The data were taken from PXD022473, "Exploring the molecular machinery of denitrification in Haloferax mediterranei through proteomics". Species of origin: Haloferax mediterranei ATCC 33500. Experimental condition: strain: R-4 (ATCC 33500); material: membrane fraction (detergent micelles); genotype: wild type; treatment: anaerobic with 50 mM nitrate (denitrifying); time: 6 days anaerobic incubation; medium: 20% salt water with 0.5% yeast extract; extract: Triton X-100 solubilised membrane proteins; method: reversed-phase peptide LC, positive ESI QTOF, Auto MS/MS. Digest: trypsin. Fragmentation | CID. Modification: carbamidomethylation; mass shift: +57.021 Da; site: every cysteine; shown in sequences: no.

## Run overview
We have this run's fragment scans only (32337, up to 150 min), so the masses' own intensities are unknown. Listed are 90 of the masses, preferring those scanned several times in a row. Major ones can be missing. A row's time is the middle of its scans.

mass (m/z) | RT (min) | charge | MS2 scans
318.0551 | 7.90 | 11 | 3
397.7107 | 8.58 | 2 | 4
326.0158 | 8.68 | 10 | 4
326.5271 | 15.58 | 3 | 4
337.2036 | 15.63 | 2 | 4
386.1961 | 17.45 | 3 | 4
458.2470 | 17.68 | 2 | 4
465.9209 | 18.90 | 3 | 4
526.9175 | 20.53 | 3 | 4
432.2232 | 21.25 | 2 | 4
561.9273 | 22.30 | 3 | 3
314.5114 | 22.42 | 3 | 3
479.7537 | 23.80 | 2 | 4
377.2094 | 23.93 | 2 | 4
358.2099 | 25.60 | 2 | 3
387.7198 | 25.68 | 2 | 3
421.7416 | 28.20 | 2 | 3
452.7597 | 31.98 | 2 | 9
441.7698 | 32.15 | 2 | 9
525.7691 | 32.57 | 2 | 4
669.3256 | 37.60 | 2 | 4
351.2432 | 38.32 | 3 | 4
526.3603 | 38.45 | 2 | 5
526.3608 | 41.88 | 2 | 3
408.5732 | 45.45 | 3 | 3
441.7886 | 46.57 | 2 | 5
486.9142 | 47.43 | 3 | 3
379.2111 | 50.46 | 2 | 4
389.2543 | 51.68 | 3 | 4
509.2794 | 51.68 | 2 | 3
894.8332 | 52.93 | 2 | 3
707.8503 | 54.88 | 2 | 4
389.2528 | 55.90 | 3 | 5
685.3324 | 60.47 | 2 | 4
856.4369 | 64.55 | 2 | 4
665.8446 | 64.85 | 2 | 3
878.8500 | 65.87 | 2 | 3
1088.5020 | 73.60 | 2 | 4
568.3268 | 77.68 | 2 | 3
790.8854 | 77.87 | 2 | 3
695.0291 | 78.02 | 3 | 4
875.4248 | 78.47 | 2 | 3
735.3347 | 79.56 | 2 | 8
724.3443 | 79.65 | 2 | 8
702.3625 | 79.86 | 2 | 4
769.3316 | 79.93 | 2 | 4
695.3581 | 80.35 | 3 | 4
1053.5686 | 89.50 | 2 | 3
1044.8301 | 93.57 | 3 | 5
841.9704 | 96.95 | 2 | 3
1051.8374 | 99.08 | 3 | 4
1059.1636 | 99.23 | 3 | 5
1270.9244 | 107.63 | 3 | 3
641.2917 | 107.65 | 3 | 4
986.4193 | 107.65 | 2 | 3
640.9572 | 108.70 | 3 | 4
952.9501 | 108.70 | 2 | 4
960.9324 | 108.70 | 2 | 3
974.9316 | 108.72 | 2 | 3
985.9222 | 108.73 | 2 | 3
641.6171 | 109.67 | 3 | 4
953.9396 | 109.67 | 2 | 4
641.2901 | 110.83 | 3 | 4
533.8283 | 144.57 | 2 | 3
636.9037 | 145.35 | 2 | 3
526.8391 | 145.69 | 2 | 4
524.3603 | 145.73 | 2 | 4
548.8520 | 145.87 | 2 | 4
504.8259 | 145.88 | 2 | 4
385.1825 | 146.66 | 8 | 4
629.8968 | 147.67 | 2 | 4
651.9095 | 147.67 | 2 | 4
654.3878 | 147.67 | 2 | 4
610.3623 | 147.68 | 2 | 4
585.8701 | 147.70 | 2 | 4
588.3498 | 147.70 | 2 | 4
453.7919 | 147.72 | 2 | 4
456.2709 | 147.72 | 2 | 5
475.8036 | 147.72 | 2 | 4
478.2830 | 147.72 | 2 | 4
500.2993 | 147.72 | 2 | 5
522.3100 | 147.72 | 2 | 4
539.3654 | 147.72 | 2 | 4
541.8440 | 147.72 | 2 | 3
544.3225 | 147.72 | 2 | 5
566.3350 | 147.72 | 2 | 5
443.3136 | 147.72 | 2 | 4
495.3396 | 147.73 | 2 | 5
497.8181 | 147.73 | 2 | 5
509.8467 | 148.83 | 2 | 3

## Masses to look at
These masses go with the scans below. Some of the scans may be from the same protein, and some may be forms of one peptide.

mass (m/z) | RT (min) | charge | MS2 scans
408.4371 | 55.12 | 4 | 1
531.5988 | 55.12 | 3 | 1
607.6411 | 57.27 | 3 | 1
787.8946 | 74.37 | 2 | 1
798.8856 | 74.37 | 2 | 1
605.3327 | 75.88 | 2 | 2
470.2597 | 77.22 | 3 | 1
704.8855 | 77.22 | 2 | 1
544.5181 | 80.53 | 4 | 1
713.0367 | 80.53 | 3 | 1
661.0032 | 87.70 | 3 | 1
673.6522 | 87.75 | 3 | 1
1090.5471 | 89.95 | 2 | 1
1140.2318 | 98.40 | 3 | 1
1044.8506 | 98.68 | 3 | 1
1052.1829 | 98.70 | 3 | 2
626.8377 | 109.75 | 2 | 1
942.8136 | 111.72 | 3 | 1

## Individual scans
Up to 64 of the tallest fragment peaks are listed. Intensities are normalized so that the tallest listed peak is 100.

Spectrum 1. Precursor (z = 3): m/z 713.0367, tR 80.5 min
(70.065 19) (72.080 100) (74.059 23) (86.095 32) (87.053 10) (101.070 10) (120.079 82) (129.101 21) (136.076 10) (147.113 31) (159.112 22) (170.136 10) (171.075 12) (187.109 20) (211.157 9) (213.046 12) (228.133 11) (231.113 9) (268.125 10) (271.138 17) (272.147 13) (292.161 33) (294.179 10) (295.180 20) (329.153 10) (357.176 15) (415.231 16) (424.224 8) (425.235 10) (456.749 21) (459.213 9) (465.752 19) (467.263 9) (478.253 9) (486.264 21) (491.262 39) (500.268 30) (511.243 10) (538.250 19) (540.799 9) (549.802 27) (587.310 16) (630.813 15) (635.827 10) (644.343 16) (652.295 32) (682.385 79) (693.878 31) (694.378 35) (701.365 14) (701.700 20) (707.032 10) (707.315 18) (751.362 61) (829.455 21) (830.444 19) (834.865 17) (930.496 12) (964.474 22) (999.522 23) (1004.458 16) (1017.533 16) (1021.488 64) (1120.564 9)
Fragment ions:
147.11: y1
74.06: y1++
294.18: y2
538.25: y4
652.30: y5
751.36: y6
964.47: y8
1021.49: y9
511.24: y9++
1120.56: y10
486.26: b4
292.16: b5++
682.39: b6
829.46: b7
415.23: b7++
930.50: b8
465.75: b8++
1017.53: b9
587.31: b11++
644.34: b12++
693.88: b13++
129.10: y1-H2O
1004.46: y9-NH3
120.08: b2-NH3++
456.75: b8-H2O++
999.52: b9-H2O
500.27: b9-H2O++
549.80: b10-H2O++
635.83: b12-NH3++
707.03: parent-H2O+++
159.11: int(SV-CO)
187.11: int(SV)
271.14: int(VGN)
70.07: imm(P)
72.08: imm(V)
694.38: b13++ isotope
Candidates, best first:
1) RVETPVFTSVGNVVNDEFK (near certain)
Protein: ABC transporter (HFX_1477, I3R4M5)

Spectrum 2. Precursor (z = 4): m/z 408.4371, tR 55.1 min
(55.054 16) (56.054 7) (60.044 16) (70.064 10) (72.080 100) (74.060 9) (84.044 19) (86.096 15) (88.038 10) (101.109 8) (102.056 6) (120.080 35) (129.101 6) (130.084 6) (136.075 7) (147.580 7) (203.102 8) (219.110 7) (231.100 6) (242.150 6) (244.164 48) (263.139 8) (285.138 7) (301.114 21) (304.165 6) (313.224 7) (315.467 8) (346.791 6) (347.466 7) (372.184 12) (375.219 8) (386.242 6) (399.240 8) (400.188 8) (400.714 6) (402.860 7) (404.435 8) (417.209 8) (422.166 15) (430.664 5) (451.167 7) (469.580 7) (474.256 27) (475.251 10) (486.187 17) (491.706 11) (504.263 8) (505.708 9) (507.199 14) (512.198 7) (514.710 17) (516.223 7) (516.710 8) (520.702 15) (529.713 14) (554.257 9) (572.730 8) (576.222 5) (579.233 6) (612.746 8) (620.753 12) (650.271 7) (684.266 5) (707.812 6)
Fragment ions:
74.06: y1++
244.16: y2
474.26: y4
514.71: y9++
650.27: y12++
219.11: b2
129.10: y1-H2O
130.08: y1-NH3
505.71: y9-H2O++
612.75: y11-H2O++
242.15: int(AIG)
60.04: imm(S)
70.06: imm(P)
72.08: imm(V)
84.04: imm(E-H2O)
86.10: imm(L/I)
88.04: imm(D)
102.06: imm(E)
120.08: imm(F)
Candidates, best first:
1) FAIGVDSDQSVTEPK with a calcium ion in place of two protons (+37.947 Da) (unlocalised) (toss-up)
Protein: ABC transporter (HFX_1477, I3R4M5), if the peptide is right

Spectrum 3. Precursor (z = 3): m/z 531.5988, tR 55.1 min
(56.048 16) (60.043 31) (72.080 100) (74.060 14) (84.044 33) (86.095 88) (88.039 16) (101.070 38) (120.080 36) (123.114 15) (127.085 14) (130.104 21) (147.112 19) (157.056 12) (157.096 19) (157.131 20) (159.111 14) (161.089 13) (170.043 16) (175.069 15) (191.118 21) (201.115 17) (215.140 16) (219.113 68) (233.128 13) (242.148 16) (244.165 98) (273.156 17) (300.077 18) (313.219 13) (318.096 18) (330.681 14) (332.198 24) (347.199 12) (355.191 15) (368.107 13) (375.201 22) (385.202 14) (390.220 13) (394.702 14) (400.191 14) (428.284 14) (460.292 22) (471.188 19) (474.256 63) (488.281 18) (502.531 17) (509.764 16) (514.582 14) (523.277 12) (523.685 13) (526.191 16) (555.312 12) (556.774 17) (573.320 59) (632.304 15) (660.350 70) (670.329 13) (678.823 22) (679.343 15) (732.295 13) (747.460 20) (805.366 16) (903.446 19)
Fragment ions:
147.11: y1
74.06: y1++
244.17: y2
474.26: y4
573.32: y5
660.35: y6
330.68: y6++
903.45: y8
219.11: b2
332.20: b3
488.28: b5
805.37: b8
355.19: y3-H2O
555.31: y5-H2O
678.82: y13-H2O++
191.12: a2
460.29: a5
157.10: int(GV)
242.15: int(AIG)
72.08: imm(V)
84.04: imm(E-H2O)
86.10: imm(L/I)
88.04: imm(D)
101.07: imm(Q)
120.08: imm(F)
Candidates, best first:
1) FAIGVDSDQSVTEPK (near certain)
Protein: ABC transporter (HFX_1477, I3R4M5)

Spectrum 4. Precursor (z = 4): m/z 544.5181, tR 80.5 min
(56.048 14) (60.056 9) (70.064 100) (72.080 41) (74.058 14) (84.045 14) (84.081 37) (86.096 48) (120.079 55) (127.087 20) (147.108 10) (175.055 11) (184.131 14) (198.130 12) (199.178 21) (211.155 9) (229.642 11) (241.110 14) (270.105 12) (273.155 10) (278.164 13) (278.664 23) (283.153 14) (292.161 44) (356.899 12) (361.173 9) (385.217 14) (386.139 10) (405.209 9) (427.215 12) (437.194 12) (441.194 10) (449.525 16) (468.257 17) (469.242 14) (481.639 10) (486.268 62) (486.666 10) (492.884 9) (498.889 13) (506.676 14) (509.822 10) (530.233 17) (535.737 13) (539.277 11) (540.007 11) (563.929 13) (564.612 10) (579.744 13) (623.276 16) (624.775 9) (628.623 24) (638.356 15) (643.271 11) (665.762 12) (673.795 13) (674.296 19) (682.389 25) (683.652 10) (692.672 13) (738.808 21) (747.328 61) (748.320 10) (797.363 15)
Fragment ions:
74.06: y1++
530.23: y9++
623.28: y11++
673.80: y12++
747.33: y13++
385.22: b3
486.27: b4
292.16: b5++
682.39: b6
405.21: y3-H2O
738.81: y13-NH3++
120.08: b2-NH3++
468.26: b4-H2O
469.24: b4-NH3
283.15: b5-H2O++
540.01: parent-H2O++++
427.22: int(VETP)
70.06: imm(P)
72.08: imm(V)
84.05: imm(E-H2O)
84.08: imm(K-NH3)
674.30: y12++ isotope
Candidates, best first:
1) RVETPVFTSVGNVVNDEFK with a potassium ion in place of a proton (+37.956 Da) (unlocalised) (long shot)
Protein: ABC transporter (HFX_1477, I3R4M5), if the peptide is right

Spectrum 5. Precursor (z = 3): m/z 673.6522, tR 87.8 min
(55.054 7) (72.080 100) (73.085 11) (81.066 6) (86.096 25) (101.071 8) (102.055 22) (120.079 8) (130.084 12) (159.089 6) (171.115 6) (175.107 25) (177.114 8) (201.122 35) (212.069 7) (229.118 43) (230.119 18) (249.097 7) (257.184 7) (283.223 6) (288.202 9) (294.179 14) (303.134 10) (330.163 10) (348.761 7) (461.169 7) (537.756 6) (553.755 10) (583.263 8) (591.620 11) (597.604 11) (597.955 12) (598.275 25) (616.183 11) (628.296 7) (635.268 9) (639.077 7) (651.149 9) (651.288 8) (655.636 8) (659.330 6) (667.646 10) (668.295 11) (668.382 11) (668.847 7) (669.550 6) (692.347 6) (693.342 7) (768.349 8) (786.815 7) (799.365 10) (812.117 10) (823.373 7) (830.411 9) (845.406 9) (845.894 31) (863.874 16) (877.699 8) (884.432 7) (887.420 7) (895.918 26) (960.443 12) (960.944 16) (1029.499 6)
Fragment ions: no ion series assigned
Candidates, best first: unassigned

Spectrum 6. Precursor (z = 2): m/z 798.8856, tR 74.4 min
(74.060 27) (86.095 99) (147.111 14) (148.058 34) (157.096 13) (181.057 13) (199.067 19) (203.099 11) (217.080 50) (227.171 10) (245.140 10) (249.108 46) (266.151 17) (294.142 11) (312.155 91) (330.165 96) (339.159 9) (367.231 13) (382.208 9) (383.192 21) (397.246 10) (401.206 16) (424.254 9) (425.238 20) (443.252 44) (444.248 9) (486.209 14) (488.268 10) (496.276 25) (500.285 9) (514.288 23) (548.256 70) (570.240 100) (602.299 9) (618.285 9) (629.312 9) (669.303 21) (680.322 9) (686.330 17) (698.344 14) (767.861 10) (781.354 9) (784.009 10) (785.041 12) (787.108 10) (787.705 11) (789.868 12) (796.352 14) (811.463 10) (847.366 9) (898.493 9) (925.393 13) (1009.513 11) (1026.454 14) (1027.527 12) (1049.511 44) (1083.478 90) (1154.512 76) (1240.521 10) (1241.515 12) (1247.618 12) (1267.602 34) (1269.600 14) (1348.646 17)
Fragment ions:
148.06: y1
249.11: y2
548.26: y5
1026.45: y9
1083.48: y10
1154.51: y11
1267.60: y12
217.08: b2
330.17: b3
443.25: b4
514.29: b5
686.33: b7
1049.51: b10
1247.62: b12
1348.65: b13
629.31: y6-H2O
312.16: b3-H2O
425.24: b4-H2O
496.28: b5-H2O
789.87: parent-H2O++
74.06: imm(T)
86.10: imm(L/I)
Candidates, best first:
1) ESIIAGDIEVPTTTE and a sodium ion in place of a proton (+21.982 Da), position not fixed by the fragments (very likely)
Protein: ABC transporter (HFX_1477, I3R4M5)

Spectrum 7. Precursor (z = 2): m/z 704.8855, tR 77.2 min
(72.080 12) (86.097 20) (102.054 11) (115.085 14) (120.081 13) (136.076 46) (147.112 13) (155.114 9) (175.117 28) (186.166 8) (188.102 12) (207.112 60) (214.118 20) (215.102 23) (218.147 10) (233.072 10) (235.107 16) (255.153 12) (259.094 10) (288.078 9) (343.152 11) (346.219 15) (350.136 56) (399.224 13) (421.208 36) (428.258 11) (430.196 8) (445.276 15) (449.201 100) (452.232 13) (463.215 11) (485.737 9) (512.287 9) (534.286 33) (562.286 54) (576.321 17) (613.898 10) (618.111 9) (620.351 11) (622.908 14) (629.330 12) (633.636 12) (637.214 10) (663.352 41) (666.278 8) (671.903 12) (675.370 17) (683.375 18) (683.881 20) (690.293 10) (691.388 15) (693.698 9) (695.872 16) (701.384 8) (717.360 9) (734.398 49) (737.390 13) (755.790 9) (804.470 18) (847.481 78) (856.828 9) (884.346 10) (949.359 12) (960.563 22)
Fragment ions:
175.12: y1
346.22: y2
576.32: y4
663.35: y5
734.40: y6
847.48: y7
960.56: y8
235.11: b2
350.14: b3
449.20: b4
562.29: b5
675.37: b6
428.26: y3-NH3
207.11: a2
421.21: a4
695.87: parent-H2O++
215.10: int(DV)
399.22: int(ADVI)
72.08: imm(V)
86.10: imm(L/I)
136.08: imm(Y)
Candidates, best first:
1) YADVILASMVK(carb)R (very likely)
Protein: ABC transporter (HFX_1477, I3R4M5)

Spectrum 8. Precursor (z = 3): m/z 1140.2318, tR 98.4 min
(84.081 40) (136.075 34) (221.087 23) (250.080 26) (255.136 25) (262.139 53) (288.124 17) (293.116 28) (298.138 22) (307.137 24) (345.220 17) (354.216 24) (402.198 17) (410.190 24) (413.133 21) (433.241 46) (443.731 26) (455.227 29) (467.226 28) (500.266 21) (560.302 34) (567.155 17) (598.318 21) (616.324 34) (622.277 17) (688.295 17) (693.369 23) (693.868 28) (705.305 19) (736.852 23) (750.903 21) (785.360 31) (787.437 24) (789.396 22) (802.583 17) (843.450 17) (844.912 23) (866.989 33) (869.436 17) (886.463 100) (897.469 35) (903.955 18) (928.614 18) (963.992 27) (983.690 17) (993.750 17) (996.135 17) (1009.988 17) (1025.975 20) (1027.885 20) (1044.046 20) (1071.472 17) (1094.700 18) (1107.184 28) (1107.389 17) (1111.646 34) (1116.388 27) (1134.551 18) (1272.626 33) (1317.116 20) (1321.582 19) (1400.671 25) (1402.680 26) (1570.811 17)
Fragment ions:
433.24: y3
789.40: y6
886.46: y7
443.73: y7++
500.27: y8++
1272.63: y11
693.37: y12++
1009.99: y18++
1317.12: y24++
402.20: b5
616.32: b7
1400.67: b15
1570.81: b17
288.12: y2-NH3
869.44: y7-NH3
598.32: b7-H2O
897.47: b10-H2O
1134.55: parent-NH3+++
84.08: imm(K-NH3)
136.08: imm(Y)
693.87: y12++ isotope
Candidates, best first:
1) GGSVTTLGLEEDGIAAVYGNELGSEIPQEVKDK(carb) (long shot)
Protein: ABC transporter (HFX_1477, I3R4M5), if the peptide is right

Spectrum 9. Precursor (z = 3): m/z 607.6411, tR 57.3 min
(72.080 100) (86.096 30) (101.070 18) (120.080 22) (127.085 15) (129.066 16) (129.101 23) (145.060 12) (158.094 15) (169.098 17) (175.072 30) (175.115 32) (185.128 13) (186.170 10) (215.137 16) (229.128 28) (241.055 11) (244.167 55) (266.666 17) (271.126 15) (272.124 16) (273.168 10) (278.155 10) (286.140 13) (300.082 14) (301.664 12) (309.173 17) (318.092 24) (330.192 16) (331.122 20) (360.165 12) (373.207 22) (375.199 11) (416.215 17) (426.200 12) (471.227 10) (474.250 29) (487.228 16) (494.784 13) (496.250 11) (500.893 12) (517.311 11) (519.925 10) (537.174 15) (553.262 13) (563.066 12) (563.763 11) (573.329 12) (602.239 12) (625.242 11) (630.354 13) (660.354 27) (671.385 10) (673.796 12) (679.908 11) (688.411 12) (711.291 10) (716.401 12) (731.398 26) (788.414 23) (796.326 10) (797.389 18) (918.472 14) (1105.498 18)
Against scan 3, this peptide measures about 228.13 Da heavier. Shared peaks include scan 3's y2, y4, y5 and y6. Shifted by that mass: scan 3's b5 to 716.40 (b7 here).
Fragment ions:
244.17: y2
373.21: y3
474.25: y4
573.33: y5
660.35: y6
788.41: y7
1105.50: y10
553.26: y10++
229.13: b2
309.17: b6++
716.40: b7
416.22: b8++
918.47: b9
129.10: y1-H2O
278.16: y5-H2O++
487.23: y9-NH3++
688.41: a7
185.13: int(AI)
272.12: int(GVD)
300.08: int(DSD-H2O)
318.09: int(DSD)
331.12: int(SDQ)
72.08: imm(V)
86.10: imm(L/I)
101.07: imm(Q)
120.08: imm(F)
Candidates, best first:
1) GK(carb)FAIGVDSDQSVTEPK (likely)
2) (carb)-GKFAIGVDSDQSVTEPK (long shot)
Protein: ABC transporter (HFX_1477, I3R4M5)

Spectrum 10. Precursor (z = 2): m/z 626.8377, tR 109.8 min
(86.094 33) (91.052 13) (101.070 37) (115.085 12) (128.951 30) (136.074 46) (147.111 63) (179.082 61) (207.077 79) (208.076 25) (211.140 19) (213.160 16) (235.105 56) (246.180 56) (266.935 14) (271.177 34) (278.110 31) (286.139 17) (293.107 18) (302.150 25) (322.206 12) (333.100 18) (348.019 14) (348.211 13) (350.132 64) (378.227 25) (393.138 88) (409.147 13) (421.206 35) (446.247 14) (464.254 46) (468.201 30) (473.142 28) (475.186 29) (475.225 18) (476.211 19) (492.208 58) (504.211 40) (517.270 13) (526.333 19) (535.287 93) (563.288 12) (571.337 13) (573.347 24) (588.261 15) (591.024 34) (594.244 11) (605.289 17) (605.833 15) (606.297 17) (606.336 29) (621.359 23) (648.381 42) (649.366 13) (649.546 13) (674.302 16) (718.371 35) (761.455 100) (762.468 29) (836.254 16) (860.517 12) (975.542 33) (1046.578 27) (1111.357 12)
Fragment ions:
147.11: y1
246.18: y2
464.25: y4
535.29: y5
648.38: y6
761.46: y7
860.52: y8
975.54: y9
1046.58: y10
207.08: b1
278.11: b2
393.14: b3
492.21: b4
605.29: b5
718.37: b6
446.25: y4-H2O
517.27: y5-H2O
179.08: a1
213.16: int(VI)
286.14: int(ADV)
86.09: imm(L/I)
136.07: imm(Y)
Candidates, best first:
1) (carb)-YADVILASMVK (very likely)
Protein: ABC transporter (HFX_1477, I3R4M5)

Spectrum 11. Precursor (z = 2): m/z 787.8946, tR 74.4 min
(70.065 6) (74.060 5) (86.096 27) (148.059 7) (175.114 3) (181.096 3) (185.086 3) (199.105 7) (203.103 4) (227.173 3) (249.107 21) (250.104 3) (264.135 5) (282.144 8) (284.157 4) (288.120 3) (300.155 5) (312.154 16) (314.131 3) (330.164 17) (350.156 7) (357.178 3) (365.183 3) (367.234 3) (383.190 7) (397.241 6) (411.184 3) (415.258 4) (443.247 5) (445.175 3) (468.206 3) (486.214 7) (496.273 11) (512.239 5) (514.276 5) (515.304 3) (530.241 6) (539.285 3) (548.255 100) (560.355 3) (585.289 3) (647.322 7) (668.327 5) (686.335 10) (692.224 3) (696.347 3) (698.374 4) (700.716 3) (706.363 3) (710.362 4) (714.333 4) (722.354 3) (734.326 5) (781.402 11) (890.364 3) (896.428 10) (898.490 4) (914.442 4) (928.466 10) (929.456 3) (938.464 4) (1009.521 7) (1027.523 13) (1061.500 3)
Relative to scan 6, this peptide measures about 21.98 Da lighter. Recurring here: that scan's b3, b4, b7, y1, y2 and y5. Moved by the same mass: scan 6's b10 to 1027.52, y10 to 1061.50.
Fragment ions:
148.06: y1
249.11: y2
350.16: y3
548.26: y5
647.32: y6
1061.50: y10
330.16: b3
443.25: b4
686.34: b7
928.47: b9
1027.52: b10
530.24: y5-H2O
312.15: b3-H2O
496.27: b5-H2O
668.33: b7-H2O
781.40: b8-H2O
1009.52: b10-H2O
181.10: int(PT-H2O)
199.11: int(PT)
203.10: int(TT)
227.17: int(II)
282.14: int(PTT-H2O)
300.16: int(PTT)
357.18: int(IAGD)
70.07: imm(P)
74.06: imm(T)
86.10: imm(L/I)
Candidates, best first:
1) ESIIAGDIEVPTTTE (near certain)
Protein: ABC transporter (HFX_1477, I3R4M5)

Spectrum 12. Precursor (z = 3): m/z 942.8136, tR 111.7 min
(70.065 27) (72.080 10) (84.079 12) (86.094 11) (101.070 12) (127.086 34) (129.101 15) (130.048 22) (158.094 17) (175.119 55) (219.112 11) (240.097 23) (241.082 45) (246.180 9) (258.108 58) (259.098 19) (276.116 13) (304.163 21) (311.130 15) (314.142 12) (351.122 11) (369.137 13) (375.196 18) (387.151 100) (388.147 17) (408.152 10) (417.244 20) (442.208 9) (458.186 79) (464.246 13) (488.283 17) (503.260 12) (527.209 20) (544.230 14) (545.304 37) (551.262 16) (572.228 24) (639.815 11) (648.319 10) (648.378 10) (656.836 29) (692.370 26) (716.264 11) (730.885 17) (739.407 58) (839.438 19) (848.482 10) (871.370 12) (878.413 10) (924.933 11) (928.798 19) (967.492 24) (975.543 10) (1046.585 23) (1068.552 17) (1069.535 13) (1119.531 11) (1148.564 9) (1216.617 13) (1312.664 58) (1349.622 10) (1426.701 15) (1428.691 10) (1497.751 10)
Fragment ions:
246.18: y2
464.25: y4
648.38: y6
975.54: y9
1046.59: y10
739.41: y13++
219.11: b2
488.28: b5
1119.53: b11
1349.62: b13
129.10: y1-H2O
730.89: y13-NH3++
1216.62: b23-H2O++
70.07: imm(P)
72.08: imm(V)
86.09: imm(L/I)
101.07: imm(Q)
Candidates, best first:
1) FAIGVDSDQSVTEPK(carb)YADVILASMVK (toss-up)
Protein: ABC transporter (HFX_1477, I3R4M5), if the peptide is right

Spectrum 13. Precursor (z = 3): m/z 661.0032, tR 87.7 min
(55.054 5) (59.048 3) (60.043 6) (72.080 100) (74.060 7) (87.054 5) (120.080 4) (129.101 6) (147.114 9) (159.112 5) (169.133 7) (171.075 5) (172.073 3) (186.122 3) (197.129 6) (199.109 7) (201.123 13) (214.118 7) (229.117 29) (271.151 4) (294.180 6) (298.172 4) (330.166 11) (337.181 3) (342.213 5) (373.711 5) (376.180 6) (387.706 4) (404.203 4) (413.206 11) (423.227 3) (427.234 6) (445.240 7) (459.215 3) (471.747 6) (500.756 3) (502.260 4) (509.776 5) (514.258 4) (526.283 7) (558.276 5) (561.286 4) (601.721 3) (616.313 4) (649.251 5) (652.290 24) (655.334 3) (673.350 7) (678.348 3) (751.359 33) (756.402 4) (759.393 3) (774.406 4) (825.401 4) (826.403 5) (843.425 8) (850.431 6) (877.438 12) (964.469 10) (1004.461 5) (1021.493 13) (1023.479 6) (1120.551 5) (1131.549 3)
Compared with scan 1, the neutral mass is about 156.10 Da lighter. Shared peaks include that scan's y1, y1++, y2, y5, y6, y8, y9 and y10. Shifted by that mass: scan 1's b4 to 330.17 (b3 here), b6 to 526.28 (b5 here), b7 to 673.35 (b6 here), b8 to 774.41 (b7 here).
Fragment ions:
147.11: y1
74.06: y1++
294.18: y2
423.23: y3
652.29: y5
751.36: y6
376.18: y6++
850.43: y7
964.47: y8
1021.49: y9
1120.55: y10
229.12: b2
330.17: b3
526.28: b5
673.35: b6
774.41: b7
1131.55: b11
129.10: y1-H2O
1004.46: y9-NH3
756.40: b7-H2O
843.43: b8-H2O
201.12: a2
655.33: parent-NH3+++
169.13: int(PV-CO)
186.12: int(NV-CO)
197.13: int(PV)
199.11: int(TP)
214.12: int(NV)
445.24: int(TPVF)
60.04: imm(S)
72.08: imm(V)
87.05: imm(N)
120.08: imm(F)
Candidates, best first:
1) VETPVFTSVGNVVNDEFK (near certain)
Protein: ABC transporter (HFX_1477, I3R4M5)

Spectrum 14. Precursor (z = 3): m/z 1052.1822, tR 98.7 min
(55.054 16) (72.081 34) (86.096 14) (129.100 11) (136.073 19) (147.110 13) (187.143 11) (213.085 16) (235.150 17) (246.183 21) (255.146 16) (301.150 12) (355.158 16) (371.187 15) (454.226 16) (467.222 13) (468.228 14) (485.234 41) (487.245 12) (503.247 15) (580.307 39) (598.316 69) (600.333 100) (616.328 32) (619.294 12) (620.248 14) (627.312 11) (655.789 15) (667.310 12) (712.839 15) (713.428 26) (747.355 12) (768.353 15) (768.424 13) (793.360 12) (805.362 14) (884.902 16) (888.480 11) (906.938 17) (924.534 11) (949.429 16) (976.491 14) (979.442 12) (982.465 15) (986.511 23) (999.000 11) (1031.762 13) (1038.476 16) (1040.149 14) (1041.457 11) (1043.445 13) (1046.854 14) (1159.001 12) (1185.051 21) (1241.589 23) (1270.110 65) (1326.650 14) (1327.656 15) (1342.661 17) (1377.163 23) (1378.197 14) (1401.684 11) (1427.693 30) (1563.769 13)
Fragment ions:
147.11: y1
246.18: y2
600.33: y5
713.43: y6
986.51: y9
1342.66: y12
1185.05: y22++
1241.59: y23++
1270.11: y24++
1326.65: y25++
1377.16: y26++
1427.69: y27++
301.15: b4
503.25: b6
616.33: b7
129.10: y1-H2O
485.23: b6-H2O
598.32: b7-H2O
768.42: b9-H2O
355.16: int(PQE)
454.23: int(PQEV)
72.08: imm(V)
86.10: imm(L/I)
136.07: imm(Y)
Candidates, best first:
1) GGSVTTLGLEEDGIAAVYGNELGSEIPQEVK with a sodium ion in place of a proton (+21.982 Da) (unlocalised) (toss-up)
Protein: ABC transporter (HFX_1477, I3R4M5), if the peptide is right

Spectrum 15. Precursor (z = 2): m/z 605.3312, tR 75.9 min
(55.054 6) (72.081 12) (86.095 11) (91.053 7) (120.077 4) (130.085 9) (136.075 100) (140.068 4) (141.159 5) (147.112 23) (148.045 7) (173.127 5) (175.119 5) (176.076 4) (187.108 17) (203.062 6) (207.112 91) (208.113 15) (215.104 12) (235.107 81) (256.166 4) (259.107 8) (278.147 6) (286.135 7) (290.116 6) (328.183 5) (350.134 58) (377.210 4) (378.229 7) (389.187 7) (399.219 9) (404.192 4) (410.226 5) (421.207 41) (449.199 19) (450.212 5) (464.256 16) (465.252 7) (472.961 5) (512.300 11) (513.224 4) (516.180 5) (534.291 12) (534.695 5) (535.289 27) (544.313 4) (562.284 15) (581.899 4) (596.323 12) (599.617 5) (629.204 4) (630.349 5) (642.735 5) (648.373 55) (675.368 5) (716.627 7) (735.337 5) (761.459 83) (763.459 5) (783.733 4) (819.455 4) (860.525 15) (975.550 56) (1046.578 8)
Compared with scan 10, the neutral mass is about 43.01 Da lighter. Recurring here: that scan's y1, y4, y5, y6, y7, y8, y9 and y10. Moved by the same mass: that scan's b3 to 350.13, b4 to 449.20, b5 to 562.28, b6 to 675.37.
Fragment ions:
147.11: y1
464.26: y4
535.29: y5
648.37: y6
761.46: y7
860.53: y8
975.55: y9
1046.58: y10
235.11: b2
350.13: b3
449.20: b4
562.28: b5
675.37: b6
130.09: y1-NH3
207.11: a2
421.21: a4
534.29: a5
596.32: parent-H2O++
187.11: int(DV-CO)
215.10: int(DV)
290.12: int(ASM)
328.18: int(DVI)
389.19: int(ASMV)
399.22: int(ADVI)
72.08: imm(V)
86.10: imm(L/I)
136.08: imm(Y)
Candidates, best first:
1) YADVILASMVK (near certain)
Protein: ABC transporter (HFX_1477, I3R4M5)

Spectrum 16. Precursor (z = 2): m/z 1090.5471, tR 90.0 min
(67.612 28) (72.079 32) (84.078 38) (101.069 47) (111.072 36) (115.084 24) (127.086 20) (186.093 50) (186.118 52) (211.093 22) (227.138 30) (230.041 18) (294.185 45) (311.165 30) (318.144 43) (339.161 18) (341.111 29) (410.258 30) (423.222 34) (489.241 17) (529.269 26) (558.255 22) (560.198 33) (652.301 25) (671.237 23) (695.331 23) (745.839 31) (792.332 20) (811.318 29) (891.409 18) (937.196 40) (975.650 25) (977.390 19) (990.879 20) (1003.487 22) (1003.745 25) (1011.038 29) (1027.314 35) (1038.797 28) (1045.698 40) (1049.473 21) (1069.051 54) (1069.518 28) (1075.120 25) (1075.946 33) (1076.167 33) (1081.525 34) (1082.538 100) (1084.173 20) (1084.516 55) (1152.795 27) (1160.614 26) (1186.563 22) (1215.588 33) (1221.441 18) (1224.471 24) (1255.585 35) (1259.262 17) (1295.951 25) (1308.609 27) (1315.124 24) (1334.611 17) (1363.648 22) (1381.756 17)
Fragment ions: no ion series assigned
Candidates, best first: not identified

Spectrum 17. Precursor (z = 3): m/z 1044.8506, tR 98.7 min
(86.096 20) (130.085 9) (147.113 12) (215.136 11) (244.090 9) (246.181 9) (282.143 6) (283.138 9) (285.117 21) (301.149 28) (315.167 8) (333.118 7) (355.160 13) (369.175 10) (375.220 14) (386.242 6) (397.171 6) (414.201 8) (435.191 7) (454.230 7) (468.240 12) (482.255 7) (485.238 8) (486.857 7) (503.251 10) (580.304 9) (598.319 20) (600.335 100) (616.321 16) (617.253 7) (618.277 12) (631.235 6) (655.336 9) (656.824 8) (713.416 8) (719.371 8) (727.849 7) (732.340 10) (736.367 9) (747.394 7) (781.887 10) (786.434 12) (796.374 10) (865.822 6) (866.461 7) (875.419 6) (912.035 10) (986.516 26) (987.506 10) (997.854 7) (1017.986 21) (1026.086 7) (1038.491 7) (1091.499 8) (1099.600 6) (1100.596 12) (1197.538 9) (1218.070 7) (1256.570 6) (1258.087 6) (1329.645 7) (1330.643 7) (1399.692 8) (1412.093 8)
Fragment ions:
147.11: y1
246.18: y2
375.22: y3
600.34: y5
713.42: y6
986.52: y9
1099.60: y10
1399.69: y13
781.89: y14++
987.51: y19++
301.15: b4
503.25: b6
616.32: b7
786.43: b9
1329.65: b14
130.09: y1-NH3
283.14: b4-H2O
485.24: b6-H2O
598.32: b7-H2O
655.34: b8-H2O
215.14: int(TL)
355.16: int(PQE)
414.20: int(GNEL)
454.23: int(PQEV)
86.10: imm(L/I)
1330.64: b14 isotope
Candidates, best first:
1) GGSVTTLGLEEDGIAAVYGNELGSEIPQEVK (very likely)
Protein: ABC transporter (HFX_1477, I3R4M5)

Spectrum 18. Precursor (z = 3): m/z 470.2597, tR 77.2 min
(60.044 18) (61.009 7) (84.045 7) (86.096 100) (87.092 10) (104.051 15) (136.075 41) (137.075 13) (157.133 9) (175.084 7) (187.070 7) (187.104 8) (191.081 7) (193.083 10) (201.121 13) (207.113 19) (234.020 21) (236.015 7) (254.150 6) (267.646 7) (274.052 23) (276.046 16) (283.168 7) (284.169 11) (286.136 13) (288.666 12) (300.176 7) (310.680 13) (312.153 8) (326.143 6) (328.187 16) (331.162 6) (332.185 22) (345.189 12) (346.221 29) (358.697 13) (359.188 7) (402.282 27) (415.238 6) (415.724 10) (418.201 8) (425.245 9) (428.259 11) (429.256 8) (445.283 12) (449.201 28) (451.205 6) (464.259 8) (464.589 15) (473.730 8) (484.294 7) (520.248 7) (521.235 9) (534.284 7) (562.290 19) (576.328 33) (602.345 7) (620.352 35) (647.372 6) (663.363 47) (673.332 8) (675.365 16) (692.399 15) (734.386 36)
The same neutral mass as scan 7, in a different charge state and at about the same time. Shared peaks include scan 7's b4, b5, b6, y2, y4, y5 and y6.
Fragment ions:
346.22: y2
445.28: y3
576.33: y4
288.67: y4++
663.36: y5
332.19: y5++
734.39: y6
449.20: b4
562.29: b5
675.37: b6
428.26: y3-NH3
358.70: y6-H2O++
359.19: y6-NH3++
415.24: y7-H2O++
415.72: y7-NH3++
207.11: a2
647.37: a6
464.26: parent-H2O+++
464.59: parent-NH3+++
187.07: int(AD)
328.19: int(DVI)
60.04: imm(S)
86.10: imm(L/I)
104.05: imm(M)
136.08: imm(Y)
Candidates, best first:
1) YADVILASMVK(carb)R (very likely)
Protein: ABC transporter (HFX_1477, I3R4M5)

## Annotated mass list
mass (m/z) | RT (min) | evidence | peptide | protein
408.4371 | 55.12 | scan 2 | FAIGVDSDQSVTEPK and a calcium ion in place of two protons (+37.947 Da), position not fixed by the fragments (only a guess) | ABC transporter (I3R4M5), if the peptide is right
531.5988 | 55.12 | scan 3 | FAIGVDSDQSVTEPK | ABC transporter (I3R4M5)
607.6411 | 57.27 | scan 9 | GK(carb)FAIGVDSDQSVTEPK (site uncertain) | ABC transporter (I3R4M5)
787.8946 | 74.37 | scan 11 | ESIIAGDIEVPTTTE | ABC transporter (I3R4M5)
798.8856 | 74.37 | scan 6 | ESIIAGDIEVPTTTE, carrying a sodium ion in place of a proton (+21.982 Da) at an undetermined site | ABC transporter (I3R4M5)
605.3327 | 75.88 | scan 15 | YADVILASMVK | ABC transporter (I3R4M5)
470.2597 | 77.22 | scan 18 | YADVILASMVK(carb)R | ABC transporter (I3R4M5)
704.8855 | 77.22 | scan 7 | YADVILASMVK(carb)R | ABC transporter (I3R4M5)
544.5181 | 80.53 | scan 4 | RVETPVFTSVGNVVNDEFK plus a potassium ion in place of a proton (+37.956 Da), site not determined (only a guess) | ABC transporter (I3R4M5), if the peptide is right
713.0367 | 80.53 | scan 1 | RVETPVFTSVGNVVNDEFK | ABC transporter (I3R4M5)
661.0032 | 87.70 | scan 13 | VETPVFTSVGNVVNDEFK | ABC transporter (I3R4M5)
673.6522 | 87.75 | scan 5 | no label | -
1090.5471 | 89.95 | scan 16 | no label | -
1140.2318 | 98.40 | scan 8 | GGSVTTLGLEEDGIAAVYGNELGSEIPQEVKDK(carb) (only a guess) | ABC transporter (I3R4M5), if the peptide is right
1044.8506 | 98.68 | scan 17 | GGSVTTLGLEEDGIAAVYGNELGSEIPQEVK | ABC transporter (I3R4M5)
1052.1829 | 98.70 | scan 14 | GGSVTTLGLEEDGIAAVYGNELGSEIPQEVK + a sodium ion in place of a proton (+21.982 Da) (site open) (only a guess) | ABC transporter (I3R4M5), if the peptide is right
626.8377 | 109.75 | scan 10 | (carb)-YADVILASMVK | ABC transporter (I3R4M5)
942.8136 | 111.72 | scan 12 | FAIGVDSDQSVTEPK(carb)YADVILASMVK (only a guess) | ABC transporter (I3R4M5), if the peptide is right

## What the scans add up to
- Scans 1, 3, 6, 7, 9, 10, 11, 13, 15, 17 and 18: 8 peptides of ABC transporter (HFX_1477, I3R4M5). These scans cover residues 275-352 and 360-374 of its 374 residues. Scans 2, 4, 8, 12 and 14 may belong here too.